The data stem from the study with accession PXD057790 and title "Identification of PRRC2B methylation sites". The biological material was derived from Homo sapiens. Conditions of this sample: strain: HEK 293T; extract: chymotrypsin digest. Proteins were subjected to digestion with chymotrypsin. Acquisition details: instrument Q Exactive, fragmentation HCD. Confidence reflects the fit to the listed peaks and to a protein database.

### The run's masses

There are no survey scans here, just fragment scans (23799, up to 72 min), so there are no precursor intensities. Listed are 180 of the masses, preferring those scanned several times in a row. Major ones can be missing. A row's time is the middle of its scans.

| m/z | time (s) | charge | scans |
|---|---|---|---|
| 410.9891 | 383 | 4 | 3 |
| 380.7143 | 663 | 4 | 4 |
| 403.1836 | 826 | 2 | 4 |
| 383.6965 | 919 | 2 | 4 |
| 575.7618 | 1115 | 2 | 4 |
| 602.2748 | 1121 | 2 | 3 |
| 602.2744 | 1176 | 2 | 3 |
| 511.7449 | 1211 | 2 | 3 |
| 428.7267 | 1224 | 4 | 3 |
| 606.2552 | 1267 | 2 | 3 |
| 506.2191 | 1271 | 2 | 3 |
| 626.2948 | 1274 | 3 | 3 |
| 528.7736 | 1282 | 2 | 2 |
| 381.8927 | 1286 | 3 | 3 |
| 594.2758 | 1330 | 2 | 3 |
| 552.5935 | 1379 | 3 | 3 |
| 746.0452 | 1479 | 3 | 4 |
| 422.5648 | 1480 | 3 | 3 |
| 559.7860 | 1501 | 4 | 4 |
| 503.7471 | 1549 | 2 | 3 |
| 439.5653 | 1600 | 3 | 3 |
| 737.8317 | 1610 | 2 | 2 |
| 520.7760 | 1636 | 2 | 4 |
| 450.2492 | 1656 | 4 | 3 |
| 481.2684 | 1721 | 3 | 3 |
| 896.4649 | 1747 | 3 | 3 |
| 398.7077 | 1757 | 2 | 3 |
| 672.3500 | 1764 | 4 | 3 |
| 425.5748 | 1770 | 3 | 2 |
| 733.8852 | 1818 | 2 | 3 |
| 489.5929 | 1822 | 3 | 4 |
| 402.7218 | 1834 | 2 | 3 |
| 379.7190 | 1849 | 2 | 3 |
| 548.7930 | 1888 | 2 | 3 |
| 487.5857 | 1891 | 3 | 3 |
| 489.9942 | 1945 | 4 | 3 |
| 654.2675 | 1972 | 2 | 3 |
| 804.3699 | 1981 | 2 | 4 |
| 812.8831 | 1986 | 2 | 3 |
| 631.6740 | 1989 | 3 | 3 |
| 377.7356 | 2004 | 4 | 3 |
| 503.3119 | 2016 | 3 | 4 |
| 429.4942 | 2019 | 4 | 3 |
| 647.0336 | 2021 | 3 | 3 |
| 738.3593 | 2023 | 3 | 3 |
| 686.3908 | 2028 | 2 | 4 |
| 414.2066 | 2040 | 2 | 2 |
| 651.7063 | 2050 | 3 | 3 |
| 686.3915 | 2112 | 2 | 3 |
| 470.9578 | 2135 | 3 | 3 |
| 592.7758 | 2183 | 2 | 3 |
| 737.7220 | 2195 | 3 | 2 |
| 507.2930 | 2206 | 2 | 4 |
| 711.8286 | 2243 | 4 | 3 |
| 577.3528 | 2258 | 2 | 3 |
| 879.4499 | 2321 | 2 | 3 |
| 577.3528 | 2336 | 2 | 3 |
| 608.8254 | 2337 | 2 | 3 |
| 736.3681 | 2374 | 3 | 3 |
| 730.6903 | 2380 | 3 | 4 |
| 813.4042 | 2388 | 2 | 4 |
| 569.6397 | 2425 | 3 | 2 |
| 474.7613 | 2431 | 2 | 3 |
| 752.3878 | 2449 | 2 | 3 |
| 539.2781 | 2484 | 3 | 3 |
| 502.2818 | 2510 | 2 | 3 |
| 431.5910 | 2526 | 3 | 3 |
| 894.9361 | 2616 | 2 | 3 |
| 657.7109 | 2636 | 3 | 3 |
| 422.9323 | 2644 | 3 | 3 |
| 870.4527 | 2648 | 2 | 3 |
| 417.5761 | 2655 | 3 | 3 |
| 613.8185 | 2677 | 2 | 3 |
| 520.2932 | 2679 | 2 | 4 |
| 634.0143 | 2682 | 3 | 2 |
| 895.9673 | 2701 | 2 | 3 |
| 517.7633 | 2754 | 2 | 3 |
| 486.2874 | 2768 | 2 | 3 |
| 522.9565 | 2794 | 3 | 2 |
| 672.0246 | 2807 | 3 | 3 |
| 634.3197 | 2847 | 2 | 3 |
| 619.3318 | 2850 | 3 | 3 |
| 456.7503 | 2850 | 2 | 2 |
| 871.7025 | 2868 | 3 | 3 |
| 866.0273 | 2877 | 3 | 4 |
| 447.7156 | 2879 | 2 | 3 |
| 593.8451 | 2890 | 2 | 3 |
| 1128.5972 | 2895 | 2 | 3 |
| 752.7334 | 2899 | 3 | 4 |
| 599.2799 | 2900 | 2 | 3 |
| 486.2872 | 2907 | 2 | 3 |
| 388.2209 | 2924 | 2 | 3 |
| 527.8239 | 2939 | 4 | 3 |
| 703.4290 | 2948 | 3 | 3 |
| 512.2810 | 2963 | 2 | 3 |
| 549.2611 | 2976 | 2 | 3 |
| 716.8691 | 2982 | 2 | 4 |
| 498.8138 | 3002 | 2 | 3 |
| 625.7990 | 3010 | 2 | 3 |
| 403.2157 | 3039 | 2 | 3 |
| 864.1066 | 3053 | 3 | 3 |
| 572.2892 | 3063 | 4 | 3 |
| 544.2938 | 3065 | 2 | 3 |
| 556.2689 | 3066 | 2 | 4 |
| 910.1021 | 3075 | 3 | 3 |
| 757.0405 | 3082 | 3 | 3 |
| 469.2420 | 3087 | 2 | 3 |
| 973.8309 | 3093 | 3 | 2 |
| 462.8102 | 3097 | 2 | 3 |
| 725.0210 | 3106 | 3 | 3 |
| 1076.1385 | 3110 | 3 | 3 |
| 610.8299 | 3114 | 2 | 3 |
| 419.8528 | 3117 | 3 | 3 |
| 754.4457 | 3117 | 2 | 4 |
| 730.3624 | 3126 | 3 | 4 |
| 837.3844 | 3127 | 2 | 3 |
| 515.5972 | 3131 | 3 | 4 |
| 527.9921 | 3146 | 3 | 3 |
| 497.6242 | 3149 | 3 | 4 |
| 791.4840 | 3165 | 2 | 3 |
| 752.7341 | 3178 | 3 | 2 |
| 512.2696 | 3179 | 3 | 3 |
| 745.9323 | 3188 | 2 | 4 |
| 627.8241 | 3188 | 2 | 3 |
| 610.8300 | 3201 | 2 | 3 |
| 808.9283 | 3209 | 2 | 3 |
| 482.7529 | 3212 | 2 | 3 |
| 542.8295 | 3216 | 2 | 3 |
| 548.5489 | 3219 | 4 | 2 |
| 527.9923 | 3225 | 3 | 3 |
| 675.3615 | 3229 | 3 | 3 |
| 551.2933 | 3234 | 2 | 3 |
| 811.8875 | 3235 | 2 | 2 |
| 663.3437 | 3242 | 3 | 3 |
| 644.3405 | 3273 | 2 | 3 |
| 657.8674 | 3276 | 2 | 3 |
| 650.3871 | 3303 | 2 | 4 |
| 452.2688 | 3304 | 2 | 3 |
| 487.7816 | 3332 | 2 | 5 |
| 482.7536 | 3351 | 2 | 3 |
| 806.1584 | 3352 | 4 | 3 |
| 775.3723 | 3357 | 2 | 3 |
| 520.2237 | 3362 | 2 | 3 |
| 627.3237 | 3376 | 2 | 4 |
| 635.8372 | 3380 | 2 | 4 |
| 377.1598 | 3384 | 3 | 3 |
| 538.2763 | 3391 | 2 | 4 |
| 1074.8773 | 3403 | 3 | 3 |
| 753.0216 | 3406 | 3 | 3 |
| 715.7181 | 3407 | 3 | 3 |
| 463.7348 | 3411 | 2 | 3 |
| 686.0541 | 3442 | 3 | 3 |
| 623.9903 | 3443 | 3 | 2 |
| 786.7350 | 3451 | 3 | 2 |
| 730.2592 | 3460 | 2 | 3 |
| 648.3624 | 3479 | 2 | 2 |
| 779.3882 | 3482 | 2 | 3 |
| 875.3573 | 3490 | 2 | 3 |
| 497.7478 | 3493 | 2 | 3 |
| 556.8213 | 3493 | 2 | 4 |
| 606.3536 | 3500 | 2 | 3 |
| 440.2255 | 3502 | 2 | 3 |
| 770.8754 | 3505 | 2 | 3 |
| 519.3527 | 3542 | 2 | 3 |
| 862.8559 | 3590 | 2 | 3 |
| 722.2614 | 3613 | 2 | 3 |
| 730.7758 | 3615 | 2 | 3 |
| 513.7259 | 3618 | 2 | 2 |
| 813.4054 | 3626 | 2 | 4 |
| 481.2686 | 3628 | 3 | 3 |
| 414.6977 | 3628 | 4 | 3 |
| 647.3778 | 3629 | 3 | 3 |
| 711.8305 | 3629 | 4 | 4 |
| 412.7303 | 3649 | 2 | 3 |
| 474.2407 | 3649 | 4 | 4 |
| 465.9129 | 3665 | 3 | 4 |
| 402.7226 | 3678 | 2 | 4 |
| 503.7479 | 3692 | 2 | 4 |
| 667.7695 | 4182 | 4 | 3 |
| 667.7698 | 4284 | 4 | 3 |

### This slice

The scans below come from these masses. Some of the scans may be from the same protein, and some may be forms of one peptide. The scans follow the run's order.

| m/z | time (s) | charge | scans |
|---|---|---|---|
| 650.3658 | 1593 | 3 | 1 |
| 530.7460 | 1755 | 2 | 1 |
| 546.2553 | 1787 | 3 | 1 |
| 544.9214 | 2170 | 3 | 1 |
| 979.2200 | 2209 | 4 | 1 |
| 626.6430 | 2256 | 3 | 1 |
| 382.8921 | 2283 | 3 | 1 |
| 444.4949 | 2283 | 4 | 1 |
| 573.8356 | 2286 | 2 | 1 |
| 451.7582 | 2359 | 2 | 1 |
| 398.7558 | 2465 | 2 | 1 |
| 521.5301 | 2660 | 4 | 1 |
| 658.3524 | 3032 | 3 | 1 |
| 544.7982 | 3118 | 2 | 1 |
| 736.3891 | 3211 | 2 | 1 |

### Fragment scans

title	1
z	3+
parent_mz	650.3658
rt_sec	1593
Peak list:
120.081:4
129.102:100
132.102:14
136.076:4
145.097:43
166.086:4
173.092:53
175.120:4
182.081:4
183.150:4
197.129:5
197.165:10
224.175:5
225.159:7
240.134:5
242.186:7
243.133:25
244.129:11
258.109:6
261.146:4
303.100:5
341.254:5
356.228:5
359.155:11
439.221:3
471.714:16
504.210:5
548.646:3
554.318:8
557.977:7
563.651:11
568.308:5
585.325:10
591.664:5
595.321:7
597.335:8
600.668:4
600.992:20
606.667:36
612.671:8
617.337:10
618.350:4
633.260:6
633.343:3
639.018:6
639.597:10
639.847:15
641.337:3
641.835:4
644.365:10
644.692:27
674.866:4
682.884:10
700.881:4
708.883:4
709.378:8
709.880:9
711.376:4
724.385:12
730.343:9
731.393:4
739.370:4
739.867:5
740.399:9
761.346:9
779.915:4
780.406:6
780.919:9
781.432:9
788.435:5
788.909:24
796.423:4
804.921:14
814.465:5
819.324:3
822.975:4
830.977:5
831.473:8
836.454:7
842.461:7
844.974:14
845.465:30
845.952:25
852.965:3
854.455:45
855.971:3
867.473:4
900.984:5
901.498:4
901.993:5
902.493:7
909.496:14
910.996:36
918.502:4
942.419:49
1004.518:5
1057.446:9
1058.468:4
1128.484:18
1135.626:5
Call: KLVEDTKHRPKENLEL (firm)
From: Large ribosomal subunit protein bL9m (MRPL9, Q9BYD2)
Labelled peaks: 132.102 (y(1)); 224.175 (b(2)-H2O); 225.159 (b(2)-NH3); 242.186 (b(2)); 243.133 (y(2)-H2O); 261.146 (y(2)); 341.254 (b(3)); 554.318 (b(9)^2); 585.325 (b(5)); 644.365 (precursor-H2O^3); 644.692 (precursor-NH3^3); 682.884 (y(11)^2); 731.393 (y(12)-H2O^2); 740.399 (y(12)^2); 779.915 (b(13)-NH3^2); 788.435 (b(13)^2); 804.921 (y(13)^2); 814.465 (b(7)); 836.454 (b(14)-NH3^2); 842.461 (y(7)); 844.974 (b(14)^2); 854.455 (y(14)^2); 900.984 (b(15)-NH3^2); 901.993 (y(15)-H2O^2); 902.493 (y(15)-H2O^2+i); 909.496 (b(15)^2); 910.996 (y(15)^2); 1135.626 (y(9))

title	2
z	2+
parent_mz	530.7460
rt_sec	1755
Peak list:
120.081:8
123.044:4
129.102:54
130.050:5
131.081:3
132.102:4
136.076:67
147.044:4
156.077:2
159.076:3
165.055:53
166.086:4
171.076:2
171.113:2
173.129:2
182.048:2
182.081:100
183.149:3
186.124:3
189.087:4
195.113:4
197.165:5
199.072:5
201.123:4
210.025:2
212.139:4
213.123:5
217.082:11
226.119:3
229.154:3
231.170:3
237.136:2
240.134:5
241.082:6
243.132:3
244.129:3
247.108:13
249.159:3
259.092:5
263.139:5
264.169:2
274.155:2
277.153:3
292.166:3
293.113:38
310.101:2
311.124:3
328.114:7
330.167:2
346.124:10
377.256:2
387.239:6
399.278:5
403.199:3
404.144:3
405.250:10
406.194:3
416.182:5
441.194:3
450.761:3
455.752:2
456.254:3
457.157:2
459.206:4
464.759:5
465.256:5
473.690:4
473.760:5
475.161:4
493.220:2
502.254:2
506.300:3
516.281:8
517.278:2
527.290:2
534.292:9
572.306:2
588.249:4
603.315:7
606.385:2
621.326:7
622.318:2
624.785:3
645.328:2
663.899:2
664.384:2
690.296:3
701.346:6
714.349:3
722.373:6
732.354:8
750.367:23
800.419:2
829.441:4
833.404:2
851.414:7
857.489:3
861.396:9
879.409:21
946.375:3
Call: KYLESEEY (good)
From: Small ribosomal subunit protein mS40 (MRPS18B, Q9Y676)
Labelled peaks: 136.076 (immonium Y); 182.081 (y(1)); 189.087 (internal-ES-CO); 199.072 (internal-ES-H2O); 217.082 (internal-ES); 241.082 (internal-EE-H2O); 243.132 (internal-LE); 249.159 (internal-YL-CO); 259.092 (internal-EE); 264.169 (a(2)); 274.155 (b(2)-H2O); 277.153 (internal-YL); 292.166 (b(2)); 293.113 (y(2)-H2O); 311.124 (y(2)); 328.114 (internal-ESE-H2O); 330.167 (internal-LES); 346.124 (internal-ESE); 377.256 (a(3)); 387.239 (b(3)-H2O); 405.250 (b(3)); 406.194 (internal-YLE); 459.206 (internal-LESE); 506.300 (a(4)); 516.281 (b(4)-H2O); 534.292 (b(4)); 603.315 (b(5)-H2O); 621.326 (b(5)); 722.373 (a(6)); 732.354 (b(6)-H2O); 750.367 (b(6)); 851.414 (a(7)); 861.396 (b(7)-H2O); 879.409 (b(7))

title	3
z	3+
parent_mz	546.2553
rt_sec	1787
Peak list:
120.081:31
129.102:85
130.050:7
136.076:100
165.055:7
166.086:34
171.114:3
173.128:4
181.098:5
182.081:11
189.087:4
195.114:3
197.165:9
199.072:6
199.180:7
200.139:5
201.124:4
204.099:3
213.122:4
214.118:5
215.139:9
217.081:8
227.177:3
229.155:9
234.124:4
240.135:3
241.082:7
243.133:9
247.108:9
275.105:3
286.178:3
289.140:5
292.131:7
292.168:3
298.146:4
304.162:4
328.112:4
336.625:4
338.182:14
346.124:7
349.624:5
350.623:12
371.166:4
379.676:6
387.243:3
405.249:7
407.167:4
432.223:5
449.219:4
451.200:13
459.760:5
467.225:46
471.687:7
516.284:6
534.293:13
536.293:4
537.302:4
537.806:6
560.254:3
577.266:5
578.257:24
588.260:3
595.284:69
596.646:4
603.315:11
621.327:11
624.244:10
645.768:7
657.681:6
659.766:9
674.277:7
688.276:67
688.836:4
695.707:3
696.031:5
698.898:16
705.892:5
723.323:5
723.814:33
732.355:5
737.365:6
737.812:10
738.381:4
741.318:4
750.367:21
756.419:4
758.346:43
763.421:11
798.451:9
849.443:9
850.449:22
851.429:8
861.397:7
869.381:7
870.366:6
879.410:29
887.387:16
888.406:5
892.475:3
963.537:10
Against scan 2, the neutral mass is about 576.27 Da heavier. Shared peaks include that scan's b(2), b(3), b(4), b(5), b(6), b(7) and y(1). Shifted by that mass: that scan's y(2) to 887.387 (y(6) here).
Call: KYLESEEYQERY (firm)
From: Small ribosomal subunit protein mS40 (MRPS18B, Q9Y676)
Labelled peaks: 136.076 (immonium Y); 182.081 (y(1)); 189.087 (internal-ES-CO); 199.072 (internal-ES-H2O); 215.139 (internal-LE-CO); 217.081 (internal-ES); 243.133 (internal-LE); 289.140 (y(4)-H2O^2); 292.131 (internal-YQ); 292.168 (b(2)); 298.146 (y(4)^2); 328.112 (internal-ESE-H2O); 338.182 (y(2)); 346.124 (internal-ESE); 371.166 (y(5)-NH3^2); 379.676 (y(5)^2); 387.243 (b(3)-H2O); 405.249 (b(3)); 449.219 (y(3)-H2O); 467.225 (y(3)); 516.284 (b(4)-H2O); 534.293 (b(4)); 578.257 (y(4)-NH3); 595.284 (y(4)); 603.315 (b(5)-H2O); 621.327 (b(5)); 732.355 (b(6)-H2O); 741.318 (y(5)-NH3); 750.367 (b(6)); 758.346 (y(5)); 861.397 (b(7)-H2O); 869.381 (y(6)-H2O); 870.366 (y(6)-NH3); 879.410 (b(7)); 887.387 (y(6))

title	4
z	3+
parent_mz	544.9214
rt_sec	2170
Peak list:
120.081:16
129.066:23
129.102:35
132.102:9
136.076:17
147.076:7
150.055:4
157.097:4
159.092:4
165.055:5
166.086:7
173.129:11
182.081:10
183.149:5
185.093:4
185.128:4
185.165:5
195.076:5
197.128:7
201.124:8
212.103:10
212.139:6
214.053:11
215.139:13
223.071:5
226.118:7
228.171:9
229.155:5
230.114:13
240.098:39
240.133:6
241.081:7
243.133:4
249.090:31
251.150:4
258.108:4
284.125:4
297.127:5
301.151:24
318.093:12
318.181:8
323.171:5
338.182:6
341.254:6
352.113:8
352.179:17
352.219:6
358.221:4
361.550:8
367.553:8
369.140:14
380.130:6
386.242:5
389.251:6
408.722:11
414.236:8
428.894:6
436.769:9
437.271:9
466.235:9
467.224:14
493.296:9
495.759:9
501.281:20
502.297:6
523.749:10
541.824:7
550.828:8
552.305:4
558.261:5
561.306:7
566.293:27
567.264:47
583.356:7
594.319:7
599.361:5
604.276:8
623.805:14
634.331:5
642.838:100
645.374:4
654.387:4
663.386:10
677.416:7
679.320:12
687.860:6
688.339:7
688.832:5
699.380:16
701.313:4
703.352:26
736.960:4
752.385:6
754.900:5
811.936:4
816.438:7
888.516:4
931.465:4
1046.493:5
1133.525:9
Call: EQELSDDLHVERY (firm)
From: Large ribosomal subunit protein mL55 (MRPL55, Q7Z7F7)
Labelled peaks: 136.076 (immonium Y); 182.081 (y(1)); 230.114 (a(2)); 240.098 (b(2)-H2O); 241.081 (b(2)-NH3); 258.108 (b(2)); 318.093 (internal-SDD); 338.182 (y(2)); 352.179 (y(5)^2); 369.140 (b(3)-H2O); 408.722 (y(6)^2); 466.235 (y(7)^2); 467.224 (y(3)); 523.749 (y(8)^2); 558.261 (y(9)-H2O^2); 566.293 (y(4)); 567.264 (y(9)^2); 623.805 (y(10)^2); 679.320 (y(11)-H2O^2); 703.352 (y(5)); 816.438 (y(6)); 931.465 (y(7)); 1046.493 (y(8)); 1133.525 (y(9))

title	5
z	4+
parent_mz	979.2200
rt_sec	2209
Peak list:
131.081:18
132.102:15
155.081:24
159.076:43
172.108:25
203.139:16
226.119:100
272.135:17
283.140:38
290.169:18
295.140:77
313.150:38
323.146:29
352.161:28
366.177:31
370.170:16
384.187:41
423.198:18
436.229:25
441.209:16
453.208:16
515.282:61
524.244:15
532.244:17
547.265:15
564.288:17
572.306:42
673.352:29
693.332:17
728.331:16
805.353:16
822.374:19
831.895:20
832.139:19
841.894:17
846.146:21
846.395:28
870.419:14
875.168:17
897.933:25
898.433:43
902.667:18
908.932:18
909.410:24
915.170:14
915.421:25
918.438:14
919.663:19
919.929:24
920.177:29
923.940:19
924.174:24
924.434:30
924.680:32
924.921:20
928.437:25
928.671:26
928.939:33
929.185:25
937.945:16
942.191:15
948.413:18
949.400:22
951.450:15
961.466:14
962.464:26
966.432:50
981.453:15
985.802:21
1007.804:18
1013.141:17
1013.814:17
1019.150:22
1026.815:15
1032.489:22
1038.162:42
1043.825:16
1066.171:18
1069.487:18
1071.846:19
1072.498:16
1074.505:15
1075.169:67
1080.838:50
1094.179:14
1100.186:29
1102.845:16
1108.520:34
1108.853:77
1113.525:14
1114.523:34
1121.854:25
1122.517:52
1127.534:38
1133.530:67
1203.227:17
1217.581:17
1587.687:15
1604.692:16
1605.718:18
Call: QGHLQEESGPPPESMPKMPPRTPAEASSTGQTGPQSAL at M+1 (firm)
From: Small ribosomal subunit protein mS40 (MRPS18B, Q9Y676)
Labelled peaks: 132.102 (y(1)); 203.139 (y(2)); 283.140 (internal-GPQ); 290.169 (y(3)); 295.140 (internal-PQS-H2O); 313.150 (internal-PQS); 323.146 (b(3)); 370.170 (internal-GPQS); 384.187 (internal-QTGP); 436.229 (b(4)); 515.282 (y(5)); 532.244 (b(10)^2); 547.265 (b(5)-NH3); 564.288 (b(5)); 572.306 (y(6)); 673.352 (y(7)); 693.332 (b(6)); 728.331 (b(14)-H2O^2); 805.353 (b(7)-NH3); 822.374 (b(7)); 898.433 (y(35)^4); 909.410 (b(8)); 915.421 (b(17)^2); 918.438 (y(27)^3); 948.413 (b(9)-H2O); 949.400 (b(9)-NH3); 966.432 (b(9)); 1019.150 (b(29)^3); 1038.162 (b(30)^3); 1069.487 (b(20)-NH3^2); 1080.838 (b(31)^3); 1114.523 (b(32)^3); 1133.530 (y(12)); 1587.687 (b(15)-NH3); 1604.692 (b(15))

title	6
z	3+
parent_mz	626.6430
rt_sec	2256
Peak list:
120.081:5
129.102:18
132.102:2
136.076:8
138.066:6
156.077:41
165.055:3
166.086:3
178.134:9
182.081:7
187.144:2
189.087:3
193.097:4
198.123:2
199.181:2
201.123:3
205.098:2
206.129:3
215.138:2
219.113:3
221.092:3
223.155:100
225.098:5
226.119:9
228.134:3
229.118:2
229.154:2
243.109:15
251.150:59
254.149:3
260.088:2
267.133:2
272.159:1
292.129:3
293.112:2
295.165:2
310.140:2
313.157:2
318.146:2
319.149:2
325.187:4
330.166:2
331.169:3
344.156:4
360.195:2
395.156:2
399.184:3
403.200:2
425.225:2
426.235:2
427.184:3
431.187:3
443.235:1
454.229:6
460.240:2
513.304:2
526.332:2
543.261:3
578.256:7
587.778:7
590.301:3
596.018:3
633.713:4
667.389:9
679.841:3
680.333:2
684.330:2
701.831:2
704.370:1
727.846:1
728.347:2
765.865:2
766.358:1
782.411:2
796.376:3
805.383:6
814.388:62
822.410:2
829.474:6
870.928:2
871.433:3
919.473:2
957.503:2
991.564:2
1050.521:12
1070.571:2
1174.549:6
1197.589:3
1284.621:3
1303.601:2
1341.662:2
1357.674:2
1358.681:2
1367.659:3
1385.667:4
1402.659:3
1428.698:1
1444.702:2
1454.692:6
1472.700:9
Call: HIPQVEPRDLDFSTSH (firm)
From: Small ribosomal subunit protein mS40 (MRPS18B, Q9Y676)
Labelled peaks: 120.081 (immonium F); 138.066 (y(1)-H2O); 156.077 (y(1)); 189.087 (internal-ST); 198.123 (internal-PQ-CO); 201.123 (internal-VE-CO); 223.155 (a(2)); 225.098 (y(2)-H2O); 226.119 (internal-PQ); 228.134 (internal-QV); 229.118 (internal-VE); 243.109 (y(2)); 251.150 (b(2)); 325.187 (internal-PQV); 344.156 (y(3)); 431.187 (y(4)); 454.229 (internal-PQVE); 543.261 (y(14)^3); 578.256 (y(5)); 587.778 (y(10)^2); 701.831 (y(12)^2); 704.370 (b(6)); 765.865 (y(13)^2); 805.383 (y(14)-H2O^2); 814.388 (y(14)^2); 870.928 (y(15)^2); 871.433 (y(15)^2+i); 1174.549 (y(10)); 1303.601 (y(11)); 1402.659 (y(12))

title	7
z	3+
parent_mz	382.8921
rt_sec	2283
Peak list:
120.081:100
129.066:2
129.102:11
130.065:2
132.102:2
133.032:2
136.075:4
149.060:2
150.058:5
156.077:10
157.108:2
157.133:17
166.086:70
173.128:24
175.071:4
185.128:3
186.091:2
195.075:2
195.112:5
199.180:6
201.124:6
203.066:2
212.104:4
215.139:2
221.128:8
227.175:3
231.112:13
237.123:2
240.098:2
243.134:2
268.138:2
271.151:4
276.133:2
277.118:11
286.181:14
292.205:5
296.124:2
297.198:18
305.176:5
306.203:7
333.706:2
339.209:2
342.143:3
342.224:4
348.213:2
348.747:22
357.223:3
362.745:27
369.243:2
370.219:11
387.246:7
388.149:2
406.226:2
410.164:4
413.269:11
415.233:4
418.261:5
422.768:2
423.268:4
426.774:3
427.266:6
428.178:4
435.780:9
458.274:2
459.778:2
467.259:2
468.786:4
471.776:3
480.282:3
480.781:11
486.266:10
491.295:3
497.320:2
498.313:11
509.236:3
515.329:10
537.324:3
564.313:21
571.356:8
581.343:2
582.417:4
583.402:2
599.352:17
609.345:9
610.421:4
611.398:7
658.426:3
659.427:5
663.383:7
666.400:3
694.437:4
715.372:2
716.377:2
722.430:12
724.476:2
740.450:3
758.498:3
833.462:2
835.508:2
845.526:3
Call: RNVKLLEQF (firm)
From: Small ribosomal subunit protein mS40 (MRPS18B, Q9Y676)
Labelled peaks: 120.081 (immonium F); 166.086 (y(1)); 271.151 (b(2)); 276.133 (y(2)-H2O); 277.118 (y(2)-NH3); 297.198 (b(5)-H2O^2); 306.203 (b(5)^2); 342.224 (a(3)); 362.745 (b(6)^2); 370.219 (b(3)); 418.261 (b(7)-H2O^2); 427.266 (b(7)^2); 491.295 (b(8)^2); 498.313 (b(4)); 583.402 (a(5)); 611.398 (b(5)); 724.476 (b(6)); 835.508 (b(7)-H2O)

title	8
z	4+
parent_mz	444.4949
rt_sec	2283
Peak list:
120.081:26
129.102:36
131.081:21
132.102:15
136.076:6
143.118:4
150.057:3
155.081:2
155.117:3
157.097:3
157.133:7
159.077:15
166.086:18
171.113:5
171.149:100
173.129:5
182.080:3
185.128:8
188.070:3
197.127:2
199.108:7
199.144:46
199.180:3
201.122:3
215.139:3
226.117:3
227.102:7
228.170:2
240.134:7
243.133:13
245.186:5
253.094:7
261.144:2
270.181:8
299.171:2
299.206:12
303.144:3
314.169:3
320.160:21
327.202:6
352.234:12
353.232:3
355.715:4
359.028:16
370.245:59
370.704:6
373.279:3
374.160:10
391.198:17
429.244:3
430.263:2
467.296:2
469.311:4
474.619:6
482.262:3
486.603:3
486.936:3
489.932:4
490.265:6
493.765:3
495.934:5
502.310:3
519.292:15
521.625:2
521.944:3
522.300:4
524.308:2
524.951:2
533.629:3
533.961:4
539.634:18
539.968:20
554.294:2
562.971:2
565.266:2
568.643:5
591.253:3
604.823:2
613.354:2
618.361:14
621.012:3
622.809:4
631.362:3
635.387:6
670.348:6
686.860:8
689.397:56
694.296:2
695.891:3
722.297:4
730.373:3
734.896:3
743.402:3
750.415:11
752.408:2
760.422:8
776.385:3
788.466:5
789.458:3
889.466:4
Call: ASPENKKLFEEEKLL (good)
From: Large ribosomal subunit protein bL9m (MRPL9, Q9BYD2)
Labelled peaks: 120.081 (immonium F); 131.081 (a(2)); 132.102 (y(1)); 159.077 (b(2)); 245.186 (y(2)); 373.279 (y(3)); 539.634 (y(13)^3); 539.968 (y(13)^3+i); 568.643 (y(14)^3); 613.354 (y(5)-H2O); 631.362 (y(5)); 695.891 (y(11)^2); 760.422 (y(6)); 889.466 (y(7)-H2O)

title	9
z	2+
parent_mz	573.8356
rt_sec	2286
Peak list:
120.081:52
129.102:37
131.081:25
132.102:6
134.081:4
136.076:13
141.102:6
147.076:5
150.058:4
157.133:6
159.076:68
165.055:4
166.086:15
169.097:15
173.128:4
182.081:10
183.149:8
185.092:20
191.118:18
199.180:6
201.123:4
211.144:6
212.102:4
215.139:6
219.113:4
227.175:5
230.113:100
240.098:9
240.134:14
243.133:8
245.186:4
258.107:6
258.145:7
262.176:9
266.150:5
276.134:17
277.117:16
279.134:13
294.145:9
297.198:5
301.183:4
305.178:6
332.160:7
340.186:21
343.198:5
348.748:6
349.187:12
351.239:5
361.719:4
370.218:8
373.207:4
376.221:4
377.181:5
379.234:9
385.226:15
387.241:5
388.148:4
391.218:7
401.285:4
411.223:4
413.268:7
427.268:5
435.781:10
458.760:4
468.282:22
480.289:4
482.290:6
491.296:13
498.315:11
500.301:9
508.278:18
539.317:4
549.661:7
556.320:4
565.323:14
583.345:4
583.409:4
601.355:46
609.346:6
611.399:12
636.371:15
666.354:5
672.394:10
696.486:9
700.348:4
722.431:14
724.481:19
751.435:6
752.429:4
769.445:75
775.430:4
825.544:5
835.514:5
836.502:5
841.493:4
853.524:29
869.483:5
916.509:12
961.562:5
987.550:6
The same neutral mass as scan 7, in a different charge state and at about the same time. Shared peaks include that scan's b(3), b(4), b(5), b(6), b(7)^2, b(8)^2 and y(1).
Call: RNVKLLEQF (firm)
From: Small ribosomal subunit protein mS40 (MRPS18B, Q9Y676)
Labelled peaks: 120.081 (immonium F); 166.086 (y(1)); 276.134 (y(2)-H2O); 277.117 (y(2)-NH3); 294.145 (y(2)); 297.198 (b(5)-H2O^2); 370.218 (b(3)); 427.268 (b(7)^2); 482.290 (b(8)-H2O^2); 491.296 (b(8)^2); 498.315 (b(4)); 565.323 (precursor-NH3^2); 611.399 (b(5)); 696.486 (a(6)); 724.481 (b(6)); 835.514 (b(7)-H2O); 836.502 (b(7)-NH3); 853.524 (b(7))

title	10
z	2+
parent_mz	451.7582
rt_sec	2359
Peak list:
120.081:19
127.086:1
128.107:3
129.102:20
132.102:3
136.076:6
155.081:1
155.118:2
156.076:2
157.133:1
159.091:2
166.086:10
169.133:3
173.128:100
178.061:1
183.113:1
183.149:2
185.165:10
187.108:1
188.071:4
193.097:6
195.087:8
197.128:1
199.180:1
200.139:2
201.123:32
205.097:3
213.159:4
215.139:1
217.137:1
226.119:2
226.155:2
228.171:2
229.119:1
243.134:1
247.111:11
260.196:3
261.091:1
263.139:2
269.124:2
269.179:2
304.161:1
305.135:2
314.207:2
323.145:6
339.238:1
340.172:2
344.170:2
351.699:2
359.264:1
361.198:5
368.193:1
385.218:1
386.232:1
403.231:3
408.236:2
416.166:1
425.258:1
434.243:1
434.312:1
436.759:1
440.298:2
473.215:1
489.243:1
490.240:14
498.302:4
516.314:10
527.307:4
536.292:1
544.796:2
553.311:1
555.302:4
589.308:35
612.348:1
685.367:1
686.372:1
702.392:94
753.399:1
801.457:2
Call: TVIVERW (firm)
From: Large ribosomal subunit protein bL9m (MRPL9, Q9BYD2)
Labelled peaks: 159.091 (immonium W); 173.128 (a(2)); 183.113 (b(2)-H2O); 185.165 (internal-VI-CO); 201.123 (b(2)); 205.097 (y(1)); 213.159 (internal-VI); 229.119 (internal-VE); 314.207 (b(3)); 344.170 (y(2)-NH3); 351.699 (y(5)^2); 361.198 (y(2)); 385.218 (internal-VER); 473.215 (y(3)-NH3); 490.240 (y(3)); 498.302 (internal-IVER); 589.308 (y(4)); 685.367 (y(5)-NH3); 702.392 (y(5)); 801.457 (y(6))

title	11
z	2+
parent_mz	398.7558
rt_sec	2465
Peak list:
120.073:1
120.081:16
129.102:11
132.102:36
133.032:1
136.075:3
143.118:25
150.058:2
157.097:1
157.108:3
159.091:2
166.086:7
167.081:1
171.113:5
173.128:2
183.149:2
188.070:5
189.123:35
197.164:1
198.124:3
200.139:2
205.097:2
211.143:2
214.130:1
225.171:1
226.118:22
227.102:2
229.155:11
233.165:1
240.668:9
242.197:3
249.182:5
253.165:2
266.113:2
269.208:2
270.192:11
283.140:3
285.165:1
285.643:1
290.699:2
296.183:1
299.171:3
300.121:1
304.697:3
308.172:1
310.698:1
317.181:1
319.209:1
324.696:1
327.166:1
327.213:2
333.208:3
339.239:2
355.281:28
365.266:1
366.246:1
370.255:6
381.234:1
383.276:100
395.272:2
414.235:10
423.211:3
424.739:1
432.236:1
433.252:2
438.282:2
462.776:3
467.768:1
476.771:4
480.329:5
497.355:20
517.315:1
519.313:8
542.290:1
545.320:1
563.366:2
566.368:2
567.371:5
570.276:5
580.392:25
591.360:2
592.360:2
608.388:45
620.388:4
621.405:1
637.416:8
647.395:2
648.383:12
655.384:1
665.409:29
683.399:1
Call: RLLPQGL (firm)
From: Large ribosomal subunit protein bL9m (MRPL9, Q9BYD2) (or a close relative)
Labelled peaks: 132.102 (y(1)); 171.113 (y(2)-H2O); 183.149 (internal-LP-CO); 189.123 (y(2)); 198.124 (internal-PQ-CO); 211.143 (internal-LP); 226.118 (internal-PQ); 240.668 (b(4)^2); 242.197 (a(2)); 253.165 (b(2)-NH3); 270.192 (b(2)); 283.140 (internal-PQG); 296.183 (b(5)-NH3^2); 299.171 (y(3)-H2O); 304.697 (b(5)^2); 317.181 (y(3)); 324.696 (b(6)-NH3^2); 333.208 (b(6)^2); 355.281 (a(3)); 365.266 (b(3)-H2O); 366.246 (b(3)-NH3); 383.276 (b(3)); 414.235 (y(4)); 480.329 (b(4)); 580.392 (a(5)); 591.360 (b(5)-NH3); 608.388 (b(5)); 637.416 (a(6)); 647.395 (b(6)-H2O); 648.383 (b(6)-NH3); 665.409 (b(6))

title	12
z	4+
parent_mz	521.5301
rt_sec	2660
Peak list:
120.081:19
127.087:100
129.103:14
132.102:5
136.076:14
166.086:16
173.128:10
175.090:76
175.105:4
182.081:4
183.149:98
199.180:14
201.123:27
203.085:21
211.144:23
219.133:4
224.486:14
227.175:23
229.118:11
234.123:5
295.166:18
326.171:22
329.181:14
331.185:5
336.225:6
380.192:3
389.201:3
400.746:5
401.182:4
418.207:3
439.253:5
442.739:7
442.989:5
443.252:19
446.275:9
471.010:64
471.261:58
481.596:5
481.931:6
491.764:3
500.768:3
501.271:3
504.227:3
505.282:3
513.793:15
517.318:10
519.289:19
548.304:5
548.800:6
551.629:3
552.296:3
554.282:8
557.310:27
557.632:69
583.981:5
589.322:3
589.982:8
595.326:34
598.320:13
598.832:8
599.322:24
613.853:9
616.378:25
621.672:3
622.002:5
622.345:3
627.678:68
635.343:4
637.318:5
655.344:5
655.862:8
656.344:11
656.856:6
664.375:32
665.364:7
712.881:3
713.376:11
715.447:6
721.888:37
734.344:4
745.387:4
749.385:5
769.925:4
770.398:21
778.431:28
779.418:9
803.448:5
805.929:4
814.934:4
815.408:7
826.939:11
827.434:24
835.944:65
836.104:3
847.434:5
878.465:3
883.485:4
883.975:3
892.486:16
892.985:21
Call: AMPIDLDTLSPEERRARL (firm)
From: Large ribosomal subunit protein mL55 (MRPL55, Q7Z7F7)
Labelled peaks: 132.102 (y(1)); 173.128 (internal-LS-CO); 175.090 (a(2)); 183.149 (internal-PI-CO); 201.123 (internal-LS); 203.085 (b(2)); 211.144 (internal-PI); 224.486 (y(5)^3); 229.118 (internal-ID); 326.171 (internal-PID); 336.225 (y(5)^2); 400.746 (y(6)^2); 439.253 (internal-PIDL); 443.252 (y(11)^3); 471.010 (y(16)^4); 471.261 (y(16)^4+i); 481.596 (y(12)^3); 481.931 (y(12)^3+i); 505.282 (y(8)-NH3^2); 513.793 (y(8)^2); 519.289 (y(13)^3); 548.304 (y(9)-H2O^2); 548.800 (y(9)-NH3^2); 554.282 (internal-PIDLD); 557.310 (y(9)^2); 557.632 (y(14)^3); 595.326 (y(15)^3); 613.853 (y(10)^2); 627.678 (y(16)^3); 655.862 (y(11)-NH3^2); 664.375 (y(11)^2); 712.881 (y(12)-H2O^2); 713.376 (y(12)-NH3^2); 721.888 (y(12)^2); 778.431 (y(13)^2); 826.939 (y(14)-H2O^2); 827.434 (y(14)-NH3^2); 835.944 (y(14)^2); 883.485 (y(15)-H2O^2); 883.975 (y(15)-NH3^2); 892.486 (y(15)^2); 892.985 (y(15)^2+i)

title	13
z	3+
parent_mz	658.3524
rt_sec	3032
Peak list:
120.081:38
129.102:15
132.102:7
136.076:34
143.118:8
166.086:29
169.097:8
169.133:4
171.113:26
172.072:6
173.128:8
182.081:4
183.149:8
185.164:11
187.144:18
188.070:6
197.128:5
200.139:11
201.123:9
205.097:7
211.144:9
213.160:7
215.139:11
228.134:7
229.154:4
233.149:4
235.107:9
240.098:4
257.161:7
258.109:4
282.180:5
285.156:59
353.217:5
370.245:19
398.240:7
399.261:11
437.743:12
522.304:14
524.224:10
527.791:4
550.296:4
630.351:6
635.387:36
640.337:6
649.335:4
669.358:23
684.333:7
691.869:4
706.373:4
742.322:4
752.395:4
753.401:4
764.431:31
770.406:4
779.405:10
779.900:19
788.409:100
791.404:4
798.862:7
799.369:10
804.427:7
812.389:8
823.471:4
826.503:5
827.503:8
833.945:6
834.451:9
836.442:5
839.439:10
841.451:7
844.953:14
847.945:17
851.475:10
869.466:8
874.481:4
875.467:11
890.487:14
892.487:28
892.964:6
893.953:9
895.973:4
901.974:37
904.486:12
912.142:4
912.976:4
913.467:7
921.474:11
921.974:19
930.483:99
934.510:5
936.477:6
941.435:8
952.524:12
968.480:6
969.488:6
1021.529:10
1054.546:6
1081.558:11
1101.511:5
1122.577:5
Call: IGNLPREATEQEIRSLF (firm)
From: RNA-binding protein 4B (RBM4B, Q9BQ04) (or a close relative)
Labelled peaks: 120.081 (immonium F); 143.118 (a(2)); 166.086 (y(1)); 171.113 (b(2)); 172.072 (internal-GN); 173.128 (internal-SL-CO); 183.149 (internal-LP-CO); 200.139 (internal-NL-CO); 201.123 (internal-SL); 211.144 (internal-LP); 228.134 (internal-NL); 240.098 (internal-EQ-H2O); 257.161 (a(3)); 258.109 (internal-EQ); 285.156 (b(3)); 370.245 (a(4)); 398.240 (b(4)); 437.743 (y(7)-H2O^2); 522.304 (y(4)); 635.387 (y(5)); 684.333 (internal-PREATE); 764.431 (y(6)); 779.405 (y(13)-H2O^2); 779.900 (y(13)-NH3^2); 788.409 (y(13)^2); 804.427 (b(14)^2); 834.451 (b(8)-NH3); 836.442 (y(14)-NH3^2); 839.439 (b(15)-NH3^2); 844.953 (y(14)^2); 847.945 (b(15)^2); 851.475 (b(8)); 874.481 (y(7)-H2O); 875.467 (y(7)-NH3); 892.487 (y(7)); 892.964 (y(15)-H2O^2); 895.973 (b(16)-NH3^2); 901.974 (y(15)^2); 904.486 (b(16)^2); 921.474 (y(16)-H2O^2); 921.974 (y(16)-NH3^2); 930.483 (y(16)^2); 934.510 (b(9)-H2O); 952.524 (b(9)); 1021.529 (y(8)); 1081.558 (b(10)); 1122.577 (y(9))

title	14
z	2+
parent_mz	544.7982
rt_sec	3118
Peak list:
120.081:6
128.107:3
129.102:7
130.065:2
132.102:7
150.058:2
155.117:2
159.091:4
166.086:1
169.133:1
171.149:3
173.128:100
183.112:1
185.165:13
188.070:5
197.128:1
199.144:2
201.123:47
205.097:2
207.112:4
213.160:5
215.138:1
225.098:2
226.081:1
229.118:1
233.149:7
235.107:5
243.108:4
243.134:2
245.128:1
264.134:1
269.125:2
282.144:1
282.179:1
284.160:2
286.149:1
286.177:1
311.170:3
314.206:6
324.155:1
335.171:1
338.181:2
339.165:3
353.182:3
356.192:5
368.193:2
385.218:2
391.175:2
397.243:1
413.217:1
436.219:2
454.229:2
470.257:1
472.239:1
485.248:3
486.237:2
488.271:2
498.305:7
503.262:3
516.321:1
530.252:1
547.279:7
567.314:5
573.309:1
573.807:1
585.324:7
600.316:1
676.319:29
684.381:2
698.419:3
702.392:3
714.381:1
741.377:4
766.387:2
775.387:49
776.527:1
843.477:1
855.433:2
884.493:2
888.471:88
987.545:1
Relative to scan 10, this peptide measures about 186.08 Da heavier. Shared peaks include scan 10's b(2), b(3) and y(1). Shifted by that mass: scan 10's y(2) to 547.279 (y(3) here), y(3) to 676.319 (y(4) here), y(4) to 775.387 (y(5) here), y(5) to 888.471 (y(6) here), y(6) to 987.545 (y(7) here).
Call: TVIVERWW (firm)
From: Large ribosomal subunit protein bL9m (MRPL9, Q9BYD2)
Labelled peaks: 159.091 (immonium W); 173.128 (a(2)); 183.112 (b(2)-H2O); 185.165 (internal-VI-CO); 201.123 (b(2)); 205.097 (y(1)); 213.160 (internal-VI); 229.118 (internal-VE); 286.149 (internal-ER); 314.206 (b(3)); 385.218 (internal-VER); 391.175 (y(2)); 498.305 (internal-IVER); 530.252 (y(3)-NH3); 547.279 (y(3)); 676.319 (y(4)); 698.419 (b(6)); 775.387 (y(5)); 884.493 (b(7)); 888.471 (y(6)); 987.545 (y(7))

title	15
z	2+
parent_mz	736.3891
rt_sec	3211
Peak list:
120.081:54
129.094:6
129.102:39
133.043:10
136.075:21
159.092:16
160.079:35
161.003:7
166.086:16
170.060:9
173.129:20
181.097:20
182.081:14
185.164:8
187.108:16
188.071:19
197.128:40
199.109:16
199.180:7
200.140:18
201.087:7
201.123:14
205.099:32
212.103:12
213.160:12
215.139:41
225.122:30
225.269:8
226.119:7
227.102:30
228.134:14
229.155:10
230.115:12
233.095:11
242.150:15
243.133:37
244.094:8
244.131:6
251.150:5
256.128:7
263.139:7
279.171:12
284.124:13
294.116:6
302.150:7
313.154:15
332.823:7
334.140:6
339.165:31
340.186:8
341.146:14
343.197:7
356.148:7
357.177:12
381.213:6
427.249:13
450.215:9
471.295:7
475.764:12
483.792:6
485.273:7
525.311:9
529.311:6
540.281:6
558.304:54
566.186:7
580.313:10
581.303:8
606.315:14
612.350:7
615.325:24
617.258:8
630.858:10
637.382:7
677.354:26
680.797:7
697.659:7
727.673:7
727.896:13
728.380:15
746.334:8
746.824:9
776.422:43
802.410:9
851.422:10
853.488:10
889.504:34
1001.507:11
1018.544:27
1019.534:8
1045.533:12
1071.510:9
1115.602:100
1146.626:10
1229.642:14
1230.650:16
Call: ELNPEIVARHFF (firm)
From: Large ribosomal subunit protein bL9m (MRPL9, Q9BYD2)
Labelled peaks: 120.081 (immonium F); 166.086 (y(1)); 185.164 (internal-IV-CO); 199.109 (internal-PE-CO); 200.140 (internal-LN-CO); 212.103 (internal-NP); 213.160 (internal-IV); 215.139 (a(2)); 225.122 (b(2)-H2O); 227.102 (internal-PE); 228.134 (internal-LN); 243.133 (b(2)); 313.154 (y(2)); 339.165 (b(3)-H2O); 340.186 (internal-PEI); 341.146 (internal-NPE); 357.177 (b(3)); 450.215 (y(3)); 558.304 (y(9)^2); 580.313 (b(10)^2); 606.315 (y(4)); 615.325 (y(10)^2); 677.354 (y(5)); 776.422 (y(6)); 889.504 (y(7)); 1001.507 (y(8)-NH3); 1018.544 (y(8)); 1115.602 (y(9)); 1229.642 (y(10)); 1230.650 (y(10)+i)

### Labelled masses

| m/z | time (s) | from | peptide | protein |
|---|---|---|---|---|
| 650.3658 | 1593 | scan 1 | KLVEDTKHRPKENLEL | MRPL9 |
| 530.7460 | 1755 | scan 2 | KYLESEEY | MRPS18B |
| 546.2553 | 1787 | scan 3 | KYLESEEYQERY | MRPS18B |
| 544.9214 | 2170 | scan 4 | EQELSDDLHVERY | MRPL55 |
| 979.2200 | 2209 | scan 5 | QGHLQEESGPPPESMPKMPPRTPAEASSTGQTGPQSAL at M+1 | MRPS18B |
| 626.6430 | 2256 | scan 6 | HIPQVEPRDLDFSTSH | MRPS18B |
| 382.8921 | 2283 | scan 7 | RNVKLLEQF | MRPS18B |
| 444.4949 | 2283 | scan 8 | ASPENKKLFEEEKLL | MRPL9 |
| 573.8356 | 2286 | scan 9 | RNVKLLEQF | MRPS18B |
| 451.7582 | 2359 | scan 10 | TVIVERW | MRPL9 |
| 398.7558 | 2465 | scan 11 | RLLPQGL | MRPL9 (or a close relative) |
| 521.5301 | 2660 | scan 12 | AMPIDLDTLSPEERRARL | MRPL55 |
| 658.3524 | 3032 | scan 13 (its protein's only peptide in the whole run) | IGNLPREATEQEIRSLF | RBM4B (or a close relative) (rests on one peptide) |
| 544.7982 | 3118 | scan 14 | TVIVERWW | MRPL9 |
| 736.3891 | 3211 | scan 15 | ELNPEIVARHFF | MRPL9 |

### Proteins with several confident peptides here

- Scans 1, 8, 10, 11, 14 and 15: 6 peptides of Large ribosomal subunit protein bL9m (MRPL9, Q9BYD2). These scans cover residues 53-60, 81-96, 122-128, 132-146 and 183-194 of its 267 residues. 1 of the peptides could also come from a close relative.
- Scans 2, 3, 5, 6, 7 and 9: 5 peptides of Small ribosomal subunit protein mS40 (MRPS18B, Q9Y676). These scans cover residues 57-68, 118-126, 166-181 and 221-258 of its 258 residues.
- Scans 4 and 12: 2 peptides of Large ribosomal subunit protein mL55 (MRPL55, Q7Z7F7). These scans cover residues 76-93 and 107-119 of its 128 residues.